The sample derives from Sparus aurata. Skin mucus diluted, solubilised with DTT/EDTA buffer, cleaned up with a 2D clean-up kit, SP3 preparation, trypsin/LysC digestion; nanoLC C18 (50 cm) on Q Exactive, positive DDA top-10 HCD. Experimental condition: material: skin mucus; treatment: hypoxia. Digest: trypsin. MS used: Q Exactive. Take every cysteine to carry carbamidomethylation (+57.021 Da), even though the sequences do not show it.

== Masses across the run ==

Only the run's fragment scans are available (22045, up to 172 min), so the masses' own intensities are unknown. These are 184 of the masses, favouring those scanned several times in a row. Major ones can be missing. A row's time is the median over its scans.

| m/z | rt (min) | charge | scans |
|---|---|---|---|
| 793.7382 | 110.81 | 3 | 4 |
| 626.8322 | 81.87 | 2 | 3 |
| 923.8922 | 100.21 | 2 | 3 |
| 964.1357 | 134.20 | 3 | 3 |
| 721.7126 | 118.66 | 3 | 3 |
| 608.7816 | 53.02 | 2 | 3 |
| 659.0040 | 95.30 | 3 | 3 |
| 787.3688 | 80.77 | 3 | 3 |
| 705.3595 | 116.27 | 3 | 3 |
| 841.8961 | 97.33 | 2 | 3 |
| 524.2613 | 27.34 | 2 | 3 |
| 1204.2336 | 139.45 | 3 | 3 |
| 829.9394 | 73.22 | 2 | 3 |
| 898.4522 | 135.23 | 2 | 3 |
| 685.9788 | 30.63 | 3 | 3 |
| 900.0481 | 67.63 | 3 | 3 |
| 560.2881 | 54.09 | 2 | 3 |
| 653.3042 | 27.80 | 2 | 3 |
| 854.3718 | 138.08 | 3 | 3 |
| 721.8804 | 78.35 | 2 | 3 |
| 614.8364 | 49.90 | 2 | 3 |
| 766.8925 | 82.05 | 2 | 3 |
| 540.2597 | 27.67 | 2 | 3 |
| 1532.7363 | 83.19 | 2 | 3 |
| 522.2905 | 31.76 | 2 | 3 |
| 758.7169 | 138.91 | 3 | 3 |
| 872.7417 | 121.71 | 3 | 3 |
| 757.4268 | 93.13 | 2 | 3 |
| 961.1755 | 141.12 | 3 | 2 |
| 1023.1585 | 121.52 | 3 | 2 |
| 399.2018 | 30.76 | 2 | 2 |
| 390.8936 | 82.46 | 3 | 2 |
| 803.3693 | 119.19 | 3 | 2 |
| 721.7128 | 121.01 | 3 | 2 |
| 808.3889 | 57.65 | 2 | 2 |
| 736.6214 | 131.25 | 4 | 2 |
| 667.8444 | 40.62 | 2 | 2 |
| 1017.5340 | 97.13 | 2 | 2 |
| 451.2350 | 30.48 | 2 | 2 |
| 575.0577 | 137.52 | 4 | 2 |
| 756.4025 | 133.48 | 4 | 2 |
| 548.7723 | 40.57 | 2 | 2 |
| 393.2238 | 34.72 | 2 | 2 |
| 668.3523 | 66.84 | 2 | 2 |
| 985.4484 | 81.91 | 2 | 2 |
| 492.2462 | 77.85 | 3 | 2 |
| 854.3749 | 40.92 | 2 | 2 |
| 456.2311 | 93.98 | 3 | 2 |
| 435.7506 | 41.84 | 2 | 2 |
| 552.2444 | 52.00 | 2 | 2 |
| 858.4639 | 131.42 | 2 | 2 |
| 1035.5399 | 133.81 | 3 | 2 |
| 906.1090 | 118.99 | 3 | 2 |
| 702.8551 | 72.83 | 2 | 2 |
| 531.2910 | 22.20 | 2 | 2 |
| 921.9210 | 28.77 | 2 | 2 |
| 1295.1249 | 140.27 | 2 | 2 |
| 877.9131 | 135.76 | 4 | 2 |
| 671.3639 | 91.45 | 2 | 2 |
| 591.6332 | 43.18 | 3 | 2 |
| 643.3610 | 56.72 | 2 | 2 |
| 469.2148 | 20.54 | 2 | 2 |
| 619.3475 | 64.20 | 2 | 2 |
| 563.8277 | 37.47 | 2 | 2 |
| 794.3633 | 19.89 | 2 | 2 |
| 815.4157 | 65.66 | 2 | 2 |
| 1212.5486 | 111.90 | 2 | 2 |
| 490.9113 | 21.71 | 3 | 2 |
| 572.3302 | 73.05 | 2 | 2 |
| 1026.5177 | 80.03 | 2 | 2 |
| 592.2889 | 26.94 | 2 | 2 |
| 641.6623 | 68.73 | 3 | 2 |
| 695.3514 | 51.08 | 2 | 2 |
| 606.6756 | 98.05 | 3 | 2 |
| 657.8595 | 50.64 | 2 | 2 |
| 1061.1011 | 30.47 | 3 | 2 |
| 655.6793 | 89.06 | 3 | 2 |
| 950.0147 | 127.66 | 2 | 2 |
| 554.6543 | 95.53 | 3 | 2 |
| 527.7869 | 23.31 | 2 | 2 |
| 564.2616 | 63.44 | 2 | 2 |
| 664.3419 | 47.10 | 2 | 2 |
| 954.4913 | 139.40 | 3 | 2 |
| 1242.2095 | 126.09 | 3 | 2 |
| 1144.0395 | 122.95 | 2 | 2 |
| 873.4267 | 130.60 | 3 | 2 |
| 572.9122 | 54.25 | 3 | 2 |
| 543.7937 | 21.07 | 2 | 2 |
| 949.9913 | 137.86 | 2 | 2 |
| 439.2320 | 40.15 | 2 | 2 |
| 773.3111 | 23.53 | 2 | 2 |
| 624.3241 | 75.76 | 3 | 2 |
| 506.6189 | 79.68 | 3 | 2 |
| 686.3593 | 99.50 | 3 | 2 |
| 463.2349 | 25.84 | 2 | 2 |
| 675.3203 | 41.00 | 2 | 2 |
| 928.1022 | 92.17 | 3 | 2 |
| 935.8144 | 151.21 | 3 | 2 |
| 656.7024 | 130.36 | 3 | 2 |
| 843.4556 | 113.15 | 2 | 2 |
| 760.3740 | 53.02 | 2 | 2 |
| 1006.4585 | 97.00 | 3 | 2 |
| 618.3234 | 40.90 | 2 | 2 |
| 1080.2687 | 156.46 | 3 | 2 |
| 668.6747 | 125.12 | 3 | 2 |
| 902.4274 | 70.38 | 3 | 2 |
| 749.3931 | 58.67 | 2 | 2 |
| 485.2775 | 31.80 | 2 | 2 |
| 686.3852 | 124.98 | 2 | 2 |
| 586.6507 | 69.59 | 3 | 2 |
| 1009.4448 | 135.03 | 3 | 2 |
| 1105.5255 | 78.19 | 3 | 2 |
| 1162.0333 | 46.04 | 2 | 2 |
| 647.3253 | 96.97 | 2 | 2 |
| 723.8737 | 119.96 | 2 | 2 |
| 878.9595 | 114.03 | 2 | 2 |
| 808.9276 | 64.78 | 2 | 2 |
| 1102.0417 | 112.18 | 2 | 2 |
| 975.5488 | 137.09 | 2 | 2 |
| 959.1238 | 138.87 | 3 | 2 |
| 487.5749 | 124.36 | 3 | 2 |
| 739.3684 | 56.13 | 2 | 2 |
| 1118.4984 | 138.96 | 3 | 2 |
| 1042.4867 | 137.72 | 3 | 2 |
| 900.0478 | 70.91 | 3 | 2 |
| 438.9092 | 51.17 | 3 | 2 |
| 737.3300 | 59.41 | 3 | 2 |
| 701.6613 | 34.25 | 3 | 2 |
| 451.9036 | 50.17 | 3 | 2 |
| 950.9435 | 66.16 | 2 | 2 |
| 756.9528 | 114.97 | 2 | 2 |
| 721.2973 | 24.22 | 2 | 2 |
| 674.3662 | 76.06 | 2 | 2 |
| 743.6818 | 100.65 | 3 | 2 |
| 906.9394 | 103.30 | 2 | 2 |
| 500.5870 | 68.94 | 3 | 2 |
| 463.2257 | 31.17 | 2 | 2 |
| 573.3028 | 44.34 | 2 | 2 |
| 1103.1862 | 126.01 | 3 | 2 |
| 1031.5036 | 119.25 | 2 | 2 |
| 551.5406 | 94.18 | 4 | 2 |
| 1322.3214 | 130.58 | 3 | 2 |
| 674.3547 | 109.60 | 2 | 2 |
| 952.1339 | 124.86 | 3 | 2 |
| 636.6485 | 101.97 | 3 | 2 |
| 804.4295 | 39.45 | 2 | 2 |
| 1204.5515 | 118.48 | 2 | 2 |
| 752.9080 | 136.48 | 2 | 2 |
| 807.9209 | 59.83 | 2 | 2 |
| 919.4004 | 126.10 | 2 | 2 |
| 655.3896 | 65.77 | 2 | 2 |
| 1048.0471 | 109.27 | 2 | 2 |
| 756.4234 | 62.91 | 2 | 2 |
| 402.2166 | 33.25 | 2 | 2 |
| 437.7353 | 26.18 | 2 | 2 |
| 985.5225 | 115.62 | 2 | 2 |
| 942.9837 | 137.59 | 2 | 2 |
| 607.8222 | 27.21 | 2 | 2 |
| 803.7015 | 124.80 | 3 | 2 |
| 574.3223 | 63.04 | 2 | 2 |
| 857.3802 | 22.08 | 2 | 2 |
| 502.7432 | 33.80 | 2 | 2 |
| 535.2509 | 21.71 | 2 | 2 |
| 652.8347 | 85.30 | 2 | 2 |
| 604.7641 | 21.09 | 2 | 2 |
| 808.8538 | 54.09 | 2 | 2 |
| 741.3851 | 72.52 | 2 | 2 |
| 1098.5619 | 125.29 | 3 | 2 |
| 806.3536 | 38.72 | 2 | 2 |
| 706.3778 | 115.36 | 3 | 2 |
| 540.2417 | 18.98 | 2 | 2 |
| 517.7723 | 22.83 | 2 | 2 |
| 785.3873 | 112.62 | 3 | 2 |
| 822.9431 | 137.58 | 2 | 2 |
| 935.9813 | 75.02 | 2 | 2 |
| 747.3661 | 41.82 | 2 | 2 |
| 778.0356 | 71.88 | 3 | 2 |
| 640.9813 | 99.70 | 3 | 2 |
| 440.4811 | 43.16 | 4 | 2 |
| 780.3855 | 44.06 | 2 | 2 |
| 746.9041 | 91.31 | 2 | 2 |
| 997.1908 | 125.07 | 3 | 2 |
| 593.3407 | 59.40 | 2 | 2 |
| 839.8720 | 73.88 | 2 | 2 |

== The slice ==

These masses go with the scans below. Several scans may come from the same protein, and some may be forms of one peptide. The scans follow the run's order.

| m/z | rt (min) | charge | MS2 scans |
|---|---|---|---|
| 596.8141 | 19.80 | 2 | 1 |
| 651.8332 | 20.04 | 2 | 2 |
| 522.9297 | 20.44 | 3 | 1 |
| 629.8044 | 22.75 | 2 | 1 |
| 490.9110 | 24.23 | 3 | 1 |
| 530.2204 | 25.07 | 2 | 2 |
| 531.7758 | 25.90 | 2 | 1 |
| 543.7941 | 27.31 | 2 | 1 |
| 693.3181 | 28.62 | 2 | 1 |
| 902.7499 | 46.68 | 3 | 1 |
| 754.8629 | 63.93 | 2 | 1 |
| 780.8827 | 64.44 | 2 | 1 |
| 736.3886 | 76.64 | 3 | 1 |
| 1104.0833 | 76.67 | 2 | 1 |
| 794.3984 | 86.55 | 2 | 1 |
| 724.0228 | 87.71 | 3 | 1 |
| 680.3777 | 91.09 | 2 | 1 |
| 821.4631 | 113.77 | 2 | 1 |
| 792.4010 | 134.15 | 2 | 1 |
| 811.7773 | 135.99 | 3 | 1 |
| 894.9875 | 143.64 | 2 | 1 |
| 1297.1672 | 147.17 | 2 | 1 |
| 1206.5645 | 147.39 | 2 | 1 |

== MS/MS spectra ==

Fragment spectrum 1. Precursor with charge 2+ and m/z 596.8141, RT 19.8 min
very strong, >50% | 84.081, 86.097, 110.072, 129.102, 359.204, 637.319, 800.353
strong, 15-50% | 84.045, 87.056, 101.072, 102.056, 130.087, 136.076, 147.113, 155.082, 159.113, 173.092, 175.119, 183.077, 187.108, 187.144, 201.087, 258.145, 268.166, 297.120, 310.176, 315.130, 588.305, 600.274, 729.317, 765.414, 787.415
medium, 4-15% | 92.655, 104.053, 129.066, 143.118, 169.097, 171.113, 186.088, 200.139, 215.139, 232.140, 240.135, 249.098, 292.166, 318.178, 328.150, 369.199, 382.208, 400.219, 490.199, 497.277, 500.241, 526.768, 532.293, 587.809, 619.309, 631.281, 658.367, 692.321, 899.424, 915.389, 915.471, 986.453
Candidate peptides: {"EANIKPTEYK": "99%"}
Source protein: Zgc:152830 (zgc:152830, A0A671U9K6)
Peak labels:
- 84.045: Imm-E-18
- 84.081: Imm-K-17
- 86.097: Imm-L/I
- 87.056: Imm-N
- 102.056: a1
- 129.102: y1-18
- 130.087: y1-17
- 136.076: Imm-Y
- 147.113: y1
- 173.092: a2
- 183.077: b2-18
- 201.087: b2
- 292.166: y2-18
- 297.120: b3-18
- 310.176: y2
- 315.130: b3
- 318.178: b6-18^2
- 328.150: internal-PTE
- 369.199: b7-17^2
- 532.293: y9^2
- 587.809: precursor-18^2
- 588.305: precursor-17^2
- 619.309: y5-18
- 637.319: y5
- 765.414: y6

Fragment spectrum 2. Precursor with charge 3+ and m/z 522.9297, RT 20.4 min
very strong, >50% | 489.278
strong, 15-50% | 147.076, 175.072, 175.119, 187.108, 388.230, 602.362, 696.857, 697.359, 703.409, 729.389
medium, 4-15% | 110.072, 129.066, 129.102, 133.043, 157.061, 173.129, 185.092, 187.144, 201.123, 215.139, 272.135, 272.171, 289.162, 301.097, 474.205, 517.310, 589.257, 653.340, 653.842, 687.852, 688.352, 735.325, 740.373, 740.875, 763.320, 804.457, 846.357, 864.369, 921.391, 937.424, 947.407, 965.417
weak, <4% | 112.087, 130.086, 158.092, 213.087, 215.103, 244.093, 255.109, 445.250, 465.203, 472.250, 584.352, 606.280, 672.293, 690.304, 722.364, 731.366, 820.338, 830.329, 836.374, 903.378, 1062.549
Candidate peptides: {"SSSSREETTLTVNR": "99%"}
Source protein: Envoplakin a (evpla, A0A671YGU6)
Peak labels:
- 112.087: Imm-R-17
- 147.076: a2
- 157.061: b2-18
- 158.092: y1-17
- 173.129: internal-TV-28
- 175.072: b2
- 175.119: y1
- 187.144: internal-TL-28
- 201.123: internal-TV
- 215.139: internal-TL
- 244.093: b3-18
- 272.135: y2-17
- 289.162: y2
- 388.230: y3
- 472.250: y4-17
- 474.205: b9-18^2
- 489.278: y4
- 584.352: y5-18
- 602.362: y5
- 653.340: y11^2
- 653.842: y11^2 isotope
- 687.852: y12-18^2
- 688.352: y12-18^2 isotope
- 696.857: y12^2
- 697.359: y12^2 isotope
- 703.409: y6
- 731.366: y13-18^2
- 735.325: a7
- 740.373: y13^2
- 740.875: y13^2 isotope
- 763.320: b7
- 804.457: y7
- 836.374: a8
- 846.357: b8-18
- 864.369: b8
- 937.424: a9
- 947.407: b9-18
- 965.417: b9
- 1062.549: y9

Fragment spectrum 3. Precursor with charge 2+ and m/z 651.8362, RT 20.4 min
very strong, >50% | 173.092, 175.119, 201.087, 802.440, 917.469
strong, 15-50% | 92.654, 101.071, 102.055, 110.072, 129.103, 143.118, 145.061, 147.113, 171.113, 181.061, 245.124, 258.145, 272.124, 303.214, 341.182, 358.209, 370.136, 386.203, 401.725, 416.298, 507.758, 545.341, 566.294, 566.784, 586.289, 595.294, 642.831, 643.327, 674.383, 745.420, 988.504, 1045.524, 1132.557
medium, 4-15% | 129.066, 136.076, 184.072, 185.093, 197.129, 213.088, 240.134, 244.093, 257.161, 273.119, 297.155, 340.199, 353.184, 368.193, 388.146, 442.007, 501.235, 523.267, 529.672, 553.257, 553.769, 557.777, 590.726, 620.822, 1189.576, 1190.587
Candidate peptides: {"LGSGADGAEEIKR": "99%"}
Source protein: Ribosomal protein S6 kinase (RPS6KA1, A0A671VA79)
Peak labels:
- 101.071: internal-GA-28
- 102.055: Imm-E
- 129.066: internal-GA
- 143.118: a2
- 145.061: internal-GS
- 171.113: b2
- 173.092: internal-AE-28
- 175.119: y1
- 201.087: internal-AE
- 240.134: b3-18
- 244.093: internal-GAD
- 258.145: b3
- 273.119: internal-GSGA
- 297.155: b4-18
- 303.214: y2
- 358.209: a5
- 368.193: b5-18
- 386.203: b5
- 401.725: y7^2
- 416.298: y3
- 501.235: b6
- 523.267: y10^2
- 545.341: y4
- 557.777: y11-18^2
- 566.784: y11^2
- 586.289: y12-18^2
- 595.294: y12^2
- 642.831: precursor-18^2
- 643.327: precursor-17^2
- 674.383: y5
- 745.420: y6
- 802.440: y7
- 917.469: y8
- 988.504: y9
- 1045.524: y10
- 1132.557: y11
- 1189.576: y12
- 1190.587: y12 isotope

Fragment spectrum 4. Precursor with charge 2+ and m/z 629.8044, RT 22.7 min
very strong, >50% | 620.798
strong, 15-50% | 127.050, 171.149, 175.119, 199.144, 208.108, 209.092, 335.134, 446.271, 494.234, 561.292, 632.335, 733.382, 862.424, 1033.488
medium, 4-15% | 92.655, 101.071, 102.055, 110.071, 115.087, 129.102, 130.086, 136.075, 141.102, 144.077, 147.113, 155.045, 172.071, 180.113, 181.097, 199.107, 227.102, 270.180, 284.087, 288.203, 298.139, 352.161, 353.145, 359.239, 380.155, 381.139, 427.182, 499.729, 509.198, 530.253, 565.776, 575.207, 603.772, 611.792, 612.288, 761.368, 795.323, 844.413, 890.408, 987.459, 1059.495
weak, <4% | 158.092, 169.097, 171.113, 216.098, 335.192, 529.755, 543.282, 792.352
Candidate peptides: {"QPGNETADSALR": "99%"}
Source protein: Prefoldin subunit 3 (VBP1, A0A671VWW1)
Peak labels:
- 101.071: a1
- 102.055: Imm-E
- 144.077: internal-GN-28
- 158.092: y1-17
- 172.071: internal-GN
- 175.119: y1
- 208.108: b2-18
- 209.092: b2-17
- 288.203: y2
- 359.239: y3
- 380.155: b4-17
- 446.271: y4
- 509.198: b5-17
- 543.282: y5-18
- 561.292: y5
- 565.776: y11^2
- 620.798: precursor-18^2
- 632.335: y6
- 733.382: y7
- 795.323: b8-18
- 844.413: y8-18
- 862.424: y8
- 1033.488: y10
Probable co-eluting peptide: VVAPEAEPESTK [z=2] - y1 147.113, b2 199.144, b3 270.180, y3 335.192, y7 761.368, y8 890.408, y9 987.459

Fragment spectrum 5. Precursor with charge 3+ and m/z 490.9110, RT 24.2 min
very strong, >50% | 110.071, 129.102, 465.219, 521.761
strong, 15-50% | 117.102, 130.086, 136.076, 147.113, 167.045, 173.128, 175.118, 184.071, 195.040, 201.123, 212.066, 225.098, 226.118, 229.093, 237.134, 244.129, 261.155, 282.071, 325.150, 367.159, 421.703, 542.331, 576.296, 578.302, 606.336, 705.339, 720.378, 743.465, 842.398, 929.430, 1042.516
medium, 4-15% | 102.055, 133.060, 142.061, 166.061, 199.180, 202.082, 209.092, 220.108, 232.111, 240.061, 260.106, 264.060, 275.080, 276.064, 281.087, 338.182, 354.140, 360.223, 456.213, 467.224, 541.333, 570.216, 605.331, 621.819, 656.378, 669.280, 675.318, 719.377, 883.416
Candidate peptides: {"NNSLLSHESEVNK": "99%"}
Source protein: Envoplakin a (evpla, A0A671YGU6)
Peak labels:
- 102.055: Imm-E
- 110.071: Imm-H
- 129.102: y1-18
- 130.086: y1-17
- 147.113: y1
- 173.128: internal-SL-28
- 184.071: internal-NS-18
- 201.123: internal-SL
- 202.082: internal-NS
- 212.066: b2-17
- 225.098: internal-SH
- 229.093: b2
- 244.129: y2-17
- 261.155: y2
- 338.182: internal-LSH
- 354.140: internal-SHE
- 360.223: y3
- 421.703: y7^2
- 456.213: y8-18^2
- 465.219: y8^2
- 467.224: internal-LSHE
- 521.761: y9^2
- 576.296: y5
- 578.302: y10^2
- 621.819: y11^2
- 705.339: y6
- 842.398: y7
- 929.430: y8
- 1042.516: y9

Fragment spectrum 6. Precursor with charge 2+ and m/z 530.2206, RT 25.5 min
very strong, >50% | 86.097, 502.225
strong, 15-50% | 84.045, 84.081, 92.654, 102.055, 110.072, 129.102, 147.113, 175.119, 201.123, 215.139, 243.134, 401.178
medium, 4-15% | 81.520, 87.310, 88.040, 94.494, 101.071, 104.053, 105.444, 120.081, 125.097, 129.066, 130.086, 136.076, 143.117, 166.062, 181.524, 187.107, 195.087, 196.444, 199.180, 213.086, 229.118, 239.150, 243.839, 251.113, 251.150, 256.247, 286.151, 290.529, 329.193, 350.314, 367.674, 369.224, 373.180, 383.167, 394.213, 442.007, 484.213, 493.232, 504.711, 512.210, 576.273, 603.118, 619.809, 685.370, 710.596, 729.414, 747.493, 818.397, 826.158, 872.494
Candidate peptides: none found

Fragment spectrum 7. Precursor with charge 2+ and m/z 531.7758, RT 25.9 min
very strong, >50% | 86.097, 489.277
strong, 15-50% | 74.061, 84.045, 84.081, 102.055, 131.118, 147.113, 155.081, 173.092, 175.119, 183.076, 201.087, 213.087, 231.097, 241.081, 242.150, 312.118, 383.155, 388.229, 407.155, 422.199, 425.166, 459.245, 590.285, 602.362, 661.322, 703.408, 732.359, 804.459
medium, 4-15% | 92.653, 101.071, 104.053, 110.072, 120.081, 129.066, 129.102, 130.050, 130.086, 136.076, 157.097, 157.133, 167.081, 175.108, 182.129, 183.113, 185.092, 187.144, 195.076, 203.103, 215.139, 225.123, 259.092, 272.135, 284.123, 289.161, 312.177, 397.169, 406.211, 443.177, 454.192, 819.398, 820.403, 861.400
Compared with scan 2, the neutral mass is about 504.23 Da lighter. Recurring here: scan 2's y1, y2, y3, y4, y5, y6 and y7. Moved by the same mass: scan 2's b7 to 259.092 (b2 here).
Candidate peptides: {"EETTLTVNR": "99%"}
Source protein: Envoplakin a (evpla, A0A671YGU6)
Peak labels:
- 74.061: Imm-T
- 84.045: Imm-E-18
- 86.097: Imm-L/I
- 102.055: a1
- 175.119: y1
- 231.097: a2
- 241.081: b2-18
- 259.092: b2
- 272.135: y2-17
- 289.161: y2
- 388.229: y3
- 443.177: b4-18
- 489.277: y4
- 602.362: y5
- 703.408: y6
- 804.459: y7
Probable co-eluting peptide: EAEAAMFHR [z=2] - b2 201.087, y2 312.177, y3 459.245, y4 590.285, y5 661.322, y6 732.359, y7 861.400

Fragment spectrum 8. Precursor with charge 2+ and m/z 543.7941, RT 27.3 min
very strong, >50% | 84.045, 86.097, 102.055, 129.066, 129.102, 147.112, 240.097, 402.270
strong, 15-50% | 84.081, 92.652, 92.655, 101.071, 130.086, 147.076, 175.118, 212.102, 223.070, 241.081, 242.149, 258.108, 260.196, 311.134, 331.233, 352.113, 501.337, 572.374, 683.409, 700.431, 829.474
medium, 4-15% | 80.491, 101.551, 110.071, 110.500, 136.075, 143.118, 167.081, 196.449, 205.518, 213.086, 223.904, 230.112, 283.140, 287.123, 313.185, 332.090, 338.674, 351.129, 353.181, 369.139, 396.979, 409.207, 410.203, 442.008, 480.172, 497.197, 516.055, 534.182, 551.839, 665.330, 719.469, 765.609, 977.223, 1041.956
Candidate peptides: {"EQEQAVAALK": "99%"}
Source protein: Envoplakin a (evpla, A0A671YGU6)
Peak labels:
- 84.045: Imm-E-18
- 84.081: Imm-K-17
- 86.097: Imm-L/I
- 101.071: Imm-Q
- 102.055: a1
- 129.102: y1-18
- 130.086: y1-17
- 147.112: y1
- 230.112: a2
- 240.097: b2-18
- 241.081: b2-17
- 242.149: internal-AVA
- 258.108: b2
- 260.196: y2
- 313.185: internal-AVAA
- 331.233: y3
- 369.139: b3-18
- 402.270: y4
- 497.197: b4-18
- 501.337: y5
- 572.374: y6
- 683.409: y7-17
- 700.431: y7
- 829.474: y8

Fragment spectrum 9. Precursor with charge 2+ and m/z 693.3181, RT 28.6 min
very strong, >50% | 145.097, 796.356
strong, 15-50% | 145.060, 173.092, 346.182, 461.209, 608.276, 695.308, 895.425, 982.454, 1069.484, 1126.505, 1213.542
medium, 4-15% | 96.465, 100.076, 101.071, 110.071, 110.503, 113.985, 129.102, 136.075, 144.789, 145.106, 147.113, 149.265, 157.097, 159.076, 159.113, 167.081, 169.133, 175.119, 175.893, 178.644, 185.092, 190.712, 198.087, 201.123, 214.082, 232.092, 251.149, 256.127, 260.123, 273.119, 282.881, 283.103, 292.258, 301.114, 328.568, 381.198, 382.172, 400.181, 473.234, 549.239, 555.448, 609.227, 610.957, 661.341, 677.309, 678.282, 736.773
Candidate peptides: {"TASGSSVTSFDGNR": "99%"}
Source protein: N-myc downstream regulated 1a (NDRG1, A0A671YEM3)
Peak labels:
- 145.060: internal-SG
- 145.097: a2
- 159.076: internal-AS
- 173.092: b2
- 175.119: y1
- 201.123: internal-VT
- 214.082: internal-SGS-18
- 232.092: internal-SGS
- 260.123: b3
- 346.182: y3
- 461.209: y4
- 608.276: y5
- 678.282: y6-17
- 695.308: y6
- 796.356: y7
- 895.425: y8
- 982.454: y9
- 1069.484: y10
- 1126.505: y11
- 1213.542: y12

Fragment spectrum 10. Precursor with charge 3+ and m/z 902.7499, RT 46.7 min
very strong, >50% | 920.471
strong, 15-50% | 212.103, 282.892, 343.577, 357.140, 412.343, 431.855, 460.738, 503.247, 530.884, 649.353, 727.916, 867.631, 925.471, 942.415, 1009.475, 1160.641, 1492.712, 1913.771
Candidate peptides: {"KTEPDQDQVSSPSGDTNPSSPYELK": "60%"}
Source protein: Acid phosphatase 6, lysophosphatidic (ACP6, A0A671W8M9), if the peptide is right
Peak labels:
- 357.140: internal-PSGD
- 460.738: y8^2
- 503.247: internal-PYEL
- 649.353: y5
- 920.471: y8
- 942.415: b8

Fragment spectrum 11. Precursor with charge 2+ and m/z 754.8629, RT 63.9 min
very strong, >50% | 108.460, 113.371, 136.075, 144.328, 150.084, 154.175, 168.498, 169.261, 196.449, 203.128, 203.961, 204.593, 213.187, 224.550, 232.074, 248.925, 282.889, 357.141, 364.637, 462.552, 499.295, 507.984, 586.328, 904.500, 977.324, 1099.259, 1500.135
Candidate peptides: {"ACTGTDFAVSPNLR": "60%"}
Source protein: Succinyl-CoA:3-ketoacid-coenzyme A transferase (OXCT2, A0A671V3I3), if the peptide is right
Peak labels:
- 232.074: b2
- 499.295: y4
- 586.328: y5

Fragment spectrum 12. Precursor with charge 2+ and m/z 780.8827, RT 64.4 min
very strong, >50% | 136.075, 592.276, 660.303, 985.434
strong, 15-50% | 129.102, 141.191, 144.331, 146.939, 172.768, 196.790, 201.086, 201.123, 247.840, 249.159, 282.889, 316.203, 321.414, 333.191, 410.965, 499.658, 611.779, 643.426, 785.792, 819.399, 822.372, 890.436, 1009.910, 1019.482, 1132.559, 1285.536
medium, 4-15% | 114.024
Candidate peptides: {"EVAELEANLPSTCK": "90%"}
Source protein: E2 NEDD8-conjugating enzyme (UBE2F, A0A671VSX2)
Peak labels:
- 129.102: y1-18
- 201.123: a2
- 592.276: y5
- 819.399: y7
- 890.436: y8
- 1019.482: y9
- 1132.559: y10

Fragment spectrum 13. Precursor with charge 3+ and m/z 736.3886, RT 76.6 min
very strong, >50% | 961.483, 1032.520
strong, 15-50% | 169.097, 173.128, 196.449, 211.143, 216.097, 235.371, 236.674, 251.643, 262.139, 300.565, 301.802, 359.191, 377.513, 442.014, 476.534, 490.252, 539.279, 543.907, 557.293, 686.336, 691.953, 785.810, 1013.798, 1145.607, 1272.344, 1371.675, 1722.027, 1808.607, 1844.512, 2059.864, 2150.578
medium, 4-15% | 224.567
Candidate peptides: {"TVGTPIPAVPGSTNTGTVPTPDK": "60%"}
Source protein: 26S proteasome non-ATPase regulatory subunit 1 (PSMD1, A0A671Z486), if the peptide is right
Peak labels:
- 173.128: a2
- 262.139: y2
- 359.191: b4
- 539.279: y5-18
- 557.293: y5
- 686.336: y14^2
- 1371.675: y14

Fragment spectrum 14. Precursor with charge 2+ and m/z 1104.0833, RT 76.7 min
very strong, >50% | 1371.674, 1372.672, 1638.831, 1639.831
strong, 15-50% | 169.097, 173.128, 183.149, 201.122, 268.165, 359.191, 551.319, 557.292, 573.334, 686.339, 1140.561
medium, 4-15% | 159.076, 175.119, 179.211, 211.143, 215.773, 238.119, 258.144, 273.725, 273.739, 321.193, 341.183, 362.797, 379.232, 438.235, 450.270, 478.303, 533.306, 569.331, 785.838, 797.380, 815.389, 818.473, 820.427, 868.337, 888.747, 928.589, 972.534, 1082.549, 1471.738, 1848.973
Candidate peptides: {"TVGTPIPAVPGSTNTGTVPTPDK": "90%"}
Source protein: 26S proteasome non-ATPase regulatory subunit 1 (PSMD1, A0A671Z486)
Peak labels:
- 159.076: internal-GT
- 169.097: internal-PA
- 173.128: a2
- 183.149: internal-PI-28
- 201.122: b2
- 211.143: internal-PI
- 258.144: b3
- 268.165: internal-PAV
- 341.183: b4-18
- 359.191: b4
- 379.232: internal-PIPA
- 438.235: b5-18
- 478.303: internal-PIPAV
- 551.319: b6-18
- 557.292: y5
- 569.331: b6
- 686.339: y14^2
- 818.473: b9-18
- 1371.674: y14
- 1372.672: y14 isotope
- 1638.831: y17
- 1639.831: y17 isotope
- 1848.973: b20

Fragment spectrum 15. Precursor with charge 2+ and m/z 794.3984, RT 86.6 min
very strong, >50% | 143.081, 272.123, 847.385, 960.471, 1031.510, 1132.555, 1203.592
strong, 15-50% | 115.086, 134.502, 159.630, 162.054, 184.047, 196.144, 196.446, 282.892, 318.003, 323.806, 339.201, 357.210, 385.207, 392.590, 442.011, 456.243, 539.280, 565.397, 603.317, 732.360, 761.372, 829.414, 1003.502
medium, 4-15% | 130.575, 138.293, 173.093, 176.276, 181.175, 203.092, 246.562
Candidate peptides: {"AAELATALDESLNNR": "99%"}
Source protein: N-alpha-acetyltransferase 15, NatA auxiliary subunit (NAA15, A0A671YSV6)
Peak labels:
- 115.086: a2
- 143.081: b2
- 173.093: internal-AT
- 272.123: b3
- 357.210: a4
- 385.207: b4
- 456.243: b5
- 539.280: b6-18
- 603.317: y5
- 732.360: y6
- 847.385: y7
- 960.471: y8
- 1031.510: y9
- 1132.555: y10
- 1203.592: y11

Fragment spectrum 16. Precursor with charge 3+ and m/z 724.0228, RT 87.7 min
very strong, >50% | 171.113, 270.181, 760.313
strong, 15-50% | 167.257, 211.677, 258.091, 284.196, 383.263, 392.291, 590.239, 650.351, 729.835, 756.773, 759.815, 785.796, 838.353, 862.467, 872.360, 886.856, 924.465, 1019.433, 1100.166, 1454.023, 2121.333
Candidate peptides: {"GLVILGVPCNQFGHQENCK": "90%"}
Source protein: Glutathione peroxidase 1-like (GPX1, A0ACD6B6X8)
Peak labels:
- 171.113: b2
- 270.181: b3
- 284.196: internal-ILG
- 383.263: b4
- 759.815: y12^2
- 872.360: y7
- 1019.433: y8

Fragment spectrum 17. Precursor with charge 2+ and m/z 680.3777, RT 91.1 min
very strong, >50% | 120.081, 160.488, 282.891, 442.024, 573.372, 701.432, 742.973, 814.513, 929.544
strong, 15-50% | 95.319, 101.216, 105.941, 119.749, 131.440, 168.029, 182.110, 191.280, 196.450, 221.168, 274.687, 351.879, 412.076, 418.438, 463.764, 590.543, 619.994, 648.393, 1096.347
Candidate peptides: {"LSTEDLQLVVSR": "90%"}
Source protein: DNA fragmentation factor, alpha polypeptide (DFFA, A0A671V0B4)
Peak labels:
- 573.372: y5
- 701.432: y6
- 814.513: y7
- 929.544: y8

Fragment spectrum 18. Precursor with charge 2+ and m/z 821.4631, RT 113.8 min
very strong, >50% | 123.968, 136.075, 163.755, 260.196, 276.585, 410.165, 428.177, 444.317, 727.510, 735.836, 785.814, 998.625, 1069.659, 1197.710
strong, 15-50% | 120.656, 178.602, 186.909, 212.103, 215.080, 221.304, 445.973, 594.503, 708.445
Candidate peptides: {"QTNTQADGVGIIALLK": "90%"}
Source protein: ADP-sugar pyrophosphatase (NUDT5, A0A671XDM8)
Peak labels:
- 212.103: b2-18
- 260.196: y2
- 428.177: b4-17
- 444.317: y4
- 727.510: y7
- 998.625: y10
- 1069.659: y11
- 1197.710: y12

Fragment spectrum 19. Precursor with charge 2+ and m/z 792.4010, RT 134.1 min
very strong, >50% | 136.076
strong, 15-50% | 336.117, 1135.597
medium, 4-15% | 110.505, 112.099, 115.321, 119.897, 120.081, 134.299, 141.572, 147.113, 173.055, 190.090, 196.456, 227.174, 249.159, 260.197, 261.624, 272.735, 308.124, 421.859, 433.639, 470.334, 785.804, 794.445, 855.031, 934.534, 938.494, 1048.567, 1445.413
Candidate peptides: {"DGYISN[+0.9840]GELFQVLK": "70%", "DGYISNGELFQ[+0.9840]VLK": "20%"}
Source protein: Dynein axonemal assembly factor 10 (DNAAF10, A0A671X4C9)
Peak labels under the best match:
- 120.081: Imm-F
- 136.076: Imm-Y
- 147.113: y1
- 173.055: b2
- 260.197: y2
- 308.124: a3
- 336.117: b3
- 1048.567: y9
- 1135.597: y10

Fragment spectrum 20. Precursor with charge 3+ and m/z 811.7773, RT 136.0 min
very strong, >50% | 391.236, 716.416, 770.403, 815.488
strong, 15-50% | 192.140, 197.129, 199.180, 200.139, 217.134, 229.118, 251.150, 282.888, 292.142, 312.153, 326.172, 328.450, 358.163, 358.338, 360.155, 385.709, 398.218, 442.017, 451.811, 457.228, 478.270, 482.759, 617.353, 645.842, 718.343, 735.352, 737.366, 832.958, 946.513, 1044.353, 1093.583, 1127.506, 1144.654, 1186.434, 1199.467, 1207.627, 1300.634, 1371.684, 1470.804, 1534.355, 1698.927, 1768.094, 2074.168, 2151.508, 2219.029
Candidate peptides: {"ITQLENAPPPVEESIVVEEVLK": "60%"}
Source protein: Envoplakin a (evpla, A0A671YGU6), if the peptide is right
Peak labels:
- 197.129: b2-18
- 326.172: b3-17
- 358.163: internal-VEE
- 391.236: internal-PPPV
- 457.228: internal-VVEE
- 617.353: y5
- 716.416: y6
- 770.403: b7
- 815.488: y7
- 946.513: b9-18
- 1144.654: y10

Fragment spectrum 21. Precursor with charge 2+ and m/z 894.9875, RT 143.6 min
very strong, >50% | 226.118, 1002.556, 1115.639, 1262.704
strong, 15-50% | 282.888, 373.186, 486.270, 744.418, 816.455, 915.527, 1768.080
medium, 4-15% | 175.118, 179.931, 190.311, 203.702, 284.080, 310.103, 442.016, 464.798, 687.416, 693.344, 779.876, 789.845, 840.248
Candidate peptides: {"LGMPQFLSVEAQSLLR": "99%"}
Source protein: Ribosomal protein S6 kinase (RPS6KA1, A0A671VA79)
Peak labels:
- 175.118: y1
- 226.118: internal-PQ
- 373.186: internal-PQF
- 486.270: internal-PQFL
- 687.416: y6
- 744.418: y13^2
- 816.455: y7
- 915.527: y8
- 1002.556: y9
- 1115.639: y10
- 1262.704: y11

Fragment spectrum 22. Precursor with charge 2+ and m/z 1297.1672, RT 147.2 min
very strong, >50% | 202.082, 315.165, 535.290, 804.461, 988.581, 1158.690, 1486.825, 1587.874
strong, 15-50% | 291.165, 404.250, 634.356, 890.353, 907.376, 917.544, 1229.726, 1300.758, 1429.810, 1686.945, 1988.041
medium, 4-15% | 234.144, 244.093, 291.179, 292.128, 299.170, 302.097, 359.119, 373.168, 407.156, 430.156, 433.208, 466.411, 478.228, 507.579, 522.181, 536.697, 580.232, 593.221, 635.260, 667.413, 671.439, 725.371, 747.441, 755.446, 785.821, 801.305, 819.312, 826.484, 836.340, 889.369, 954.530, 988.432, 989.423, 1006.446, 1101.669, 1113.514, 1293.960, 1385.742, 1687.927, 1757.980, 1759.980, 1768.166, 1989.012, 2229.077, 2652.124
Candidate peptides: {"SNLYQDDAVTGEAAGLALGLVMLGSK": "99%"}
Source protein: 26S proteasome non-ATPase regulatory subunit 1 (PSMD1, A0A671Z486)
Peak labels:
- 202.082: b2
- 234.144: y2
- 244.093: internal-QD
- 291.165: y3
- 292.128: internal-YQ
- 302.097: internal-DDA
- 315.165: b3
- 359.119: internal-QDD
- 404.250: y4
- 407.156: internal-YQD
- 430.156: internal-QDDA
- 478.228: b4
- 522.181: internal-YQDD
- 535.290: y5
- 634.356: y6
- 747.441: y7
- 804.461: y8
- 819.312: b7-17
- 836.340: b7
- 889.369: b8-18
- 890.353: b8-17
- 907.376: b8
- 917.544: y9
- 988.432: b9-18
- 988.581: y10
- 989.423: b9-17
- 1006.446: b9
- 1101.669: y11
- 1158.690: y12
- 1229.726: y13
- 1300.758: y14
- 1429.810: y15
- 1486.825: y16
- 1587.874: y17
- 1686.945: y18
- 1757.980: y19
- 1988.041: y21

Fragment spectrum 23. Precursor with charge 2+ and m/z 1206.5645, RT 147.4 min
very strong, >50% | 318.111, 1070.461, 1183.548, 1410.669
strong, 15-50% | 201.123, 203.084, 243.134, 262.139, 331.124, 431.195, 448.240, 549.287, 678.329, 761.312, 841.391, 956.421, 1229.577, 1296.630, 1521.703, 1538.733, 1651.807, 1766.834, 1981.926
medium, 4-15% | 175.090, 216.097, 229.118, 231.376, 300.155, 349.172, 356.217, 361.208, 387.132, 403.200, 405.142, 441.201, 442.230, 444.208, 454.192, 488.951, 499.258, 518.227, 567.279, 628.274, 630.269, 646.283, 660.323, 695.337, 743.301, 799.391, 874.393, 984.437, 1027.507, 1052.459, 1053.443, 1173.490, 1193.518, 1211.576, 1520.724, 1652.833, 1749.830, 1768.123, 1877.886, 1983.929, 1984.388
Candidate peptides: {"MADLSQDLQNLLNDYETSVDK": "99%"}
Source protein: Envoplakin a (evpla, A0A671YGU6)
Peak labels:
- 175.090: a2
- 201.123: internal-LS
- 203.084: b2
- 216.097: internal-SQ
- 229.118: internal-DL
- 262.139: y2
- 300.155: internal-ADL
- 318.111: b3
- 331.124: internal-SQD
- 361.208: y3
- 403.200: a4
- 431.195: b4
- 444.208: internal-DLSQ
- 448.240: y4
- 518.227: b5
- 549.287: y5
- 628.274: b6-18
- 646.283: b6
- 660.323: y6-18
- 678.329: y6
- 743.301: b7-18
- 761.312: b7
- 841.391: y7
- 874.393: b8
- 956.421: y8
- 984.437: b9-18
- 1052.459: y9-18
- 1053.443: y9-17
- 1070.461: y9
- 1183.548: y10
- 1211.576: b11-18
- 1229.577: b11
- 1296.630: y11
- 1410.669: y12
- 1520.724: y13-18
- 1521.703: y13-17
- 1538.733: y13
- 1651.807: y14
- 1766.834: y15
- 1877.886: y16-17
- 1981.926: y17

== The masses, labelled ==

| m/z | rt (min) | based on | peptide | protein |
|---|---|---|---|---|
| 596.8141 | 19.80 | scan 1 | EANIKPTEYK | Zgc:152830 (A0A671U9K6) |
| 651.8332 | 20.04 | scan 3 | LGSGADGAEEIKR | RPS6KA1 |
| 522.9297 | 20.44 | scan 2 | SSSSREETTLTVNR | evpla |
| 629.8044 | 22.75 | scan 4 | QPGNETADSALR | VBP1 |
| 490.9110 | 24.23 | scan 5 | NNSLLSHESEVNK | evpla |
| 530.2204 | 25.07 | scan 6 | unknown | - |
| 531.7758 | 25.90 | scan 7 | EETTLTVNR | evpla |
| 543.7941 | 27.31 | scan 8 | EQEQAVAALK | evpla |
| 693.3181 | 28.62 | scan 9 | TASGSSVTSFDGNR | NDRG1 |
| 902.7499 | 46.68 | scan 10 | KTEPDQDQVSSPSGDTNPSSPYELK (uncertain) | ACP6, if the peptide is right |
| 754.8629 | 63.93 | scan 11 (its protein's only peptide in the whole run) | ACTGTDFAVSPNLR (uncertain) | OXCT2, if the peptide is right (rests on one peptide) |
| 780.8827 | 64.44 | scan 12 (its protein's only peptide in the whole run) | EVAELEANLPSTCK | UBE2F (rests on one peptide) |
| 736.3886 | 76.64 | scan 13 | TVGTPIPAVPGSTNTGTVPTPDK (uncertain) | PSMD1, if the peptide is right |
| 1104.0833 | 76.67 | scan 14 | TVGTPIPAVPGSTNTGTVPTPDK | PSMD1 |
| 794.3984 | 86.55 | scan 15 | AAELATALDESLNNR | NAA15 |
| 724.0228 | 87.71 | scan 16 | GLVILGVPCNQFGHQENCK | GPX1 |
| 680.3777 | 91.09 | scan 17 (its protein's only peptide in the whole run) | LSTEDLQLVVSR | DFFA (rests on one peptide) |
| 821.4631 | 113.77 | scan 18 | QTNTQADGVGIIALLK | NUDT5 |
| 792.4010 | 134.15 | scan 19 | DGYISN[+0.9840]GELFQVLK (site uncertain) | DNAAF10 |
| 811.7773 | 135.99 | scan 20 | ITQLENAPPPVEESIVVEEVLK (uncertain) | evpla, if the peptide is right |
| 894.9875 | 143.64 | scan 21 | LGMPQFLSVEAQSLLR | RPS6KA1 |
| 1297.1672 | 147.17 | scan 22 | SNLYQDDAVTGEAAGLALGLVMLGSK | PSMD1 |
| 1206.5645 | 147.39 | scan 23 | MADLSQDLQNLLNDYETSVDK | evpla |

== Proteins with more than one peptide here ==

- Scans 2, 5, 7, 8 and 23: 5 peptides of Envoplakin a (evpla, A0A671YGU6). These scans cover residues 260-272, 547-556, 783-803 and 1545-1558 of its 1991 residues. Scan 20 may belong here too.
- Scans 3 and 21: 2 peptides of Ribosomal protein S6 kinase (RPS6KA1, A0A671VA79). These scans cover residues 307-322 and 333-345 of its 763 residues.
- Scans 14 and 22: 2 peptides of 26S proteasome non-ATPase regulatory subunit 1 (PSMD1, A0A671Z486). These scans cover residues 271-293 and 500-525 of its 961 residues. Scan 13 may belong here too.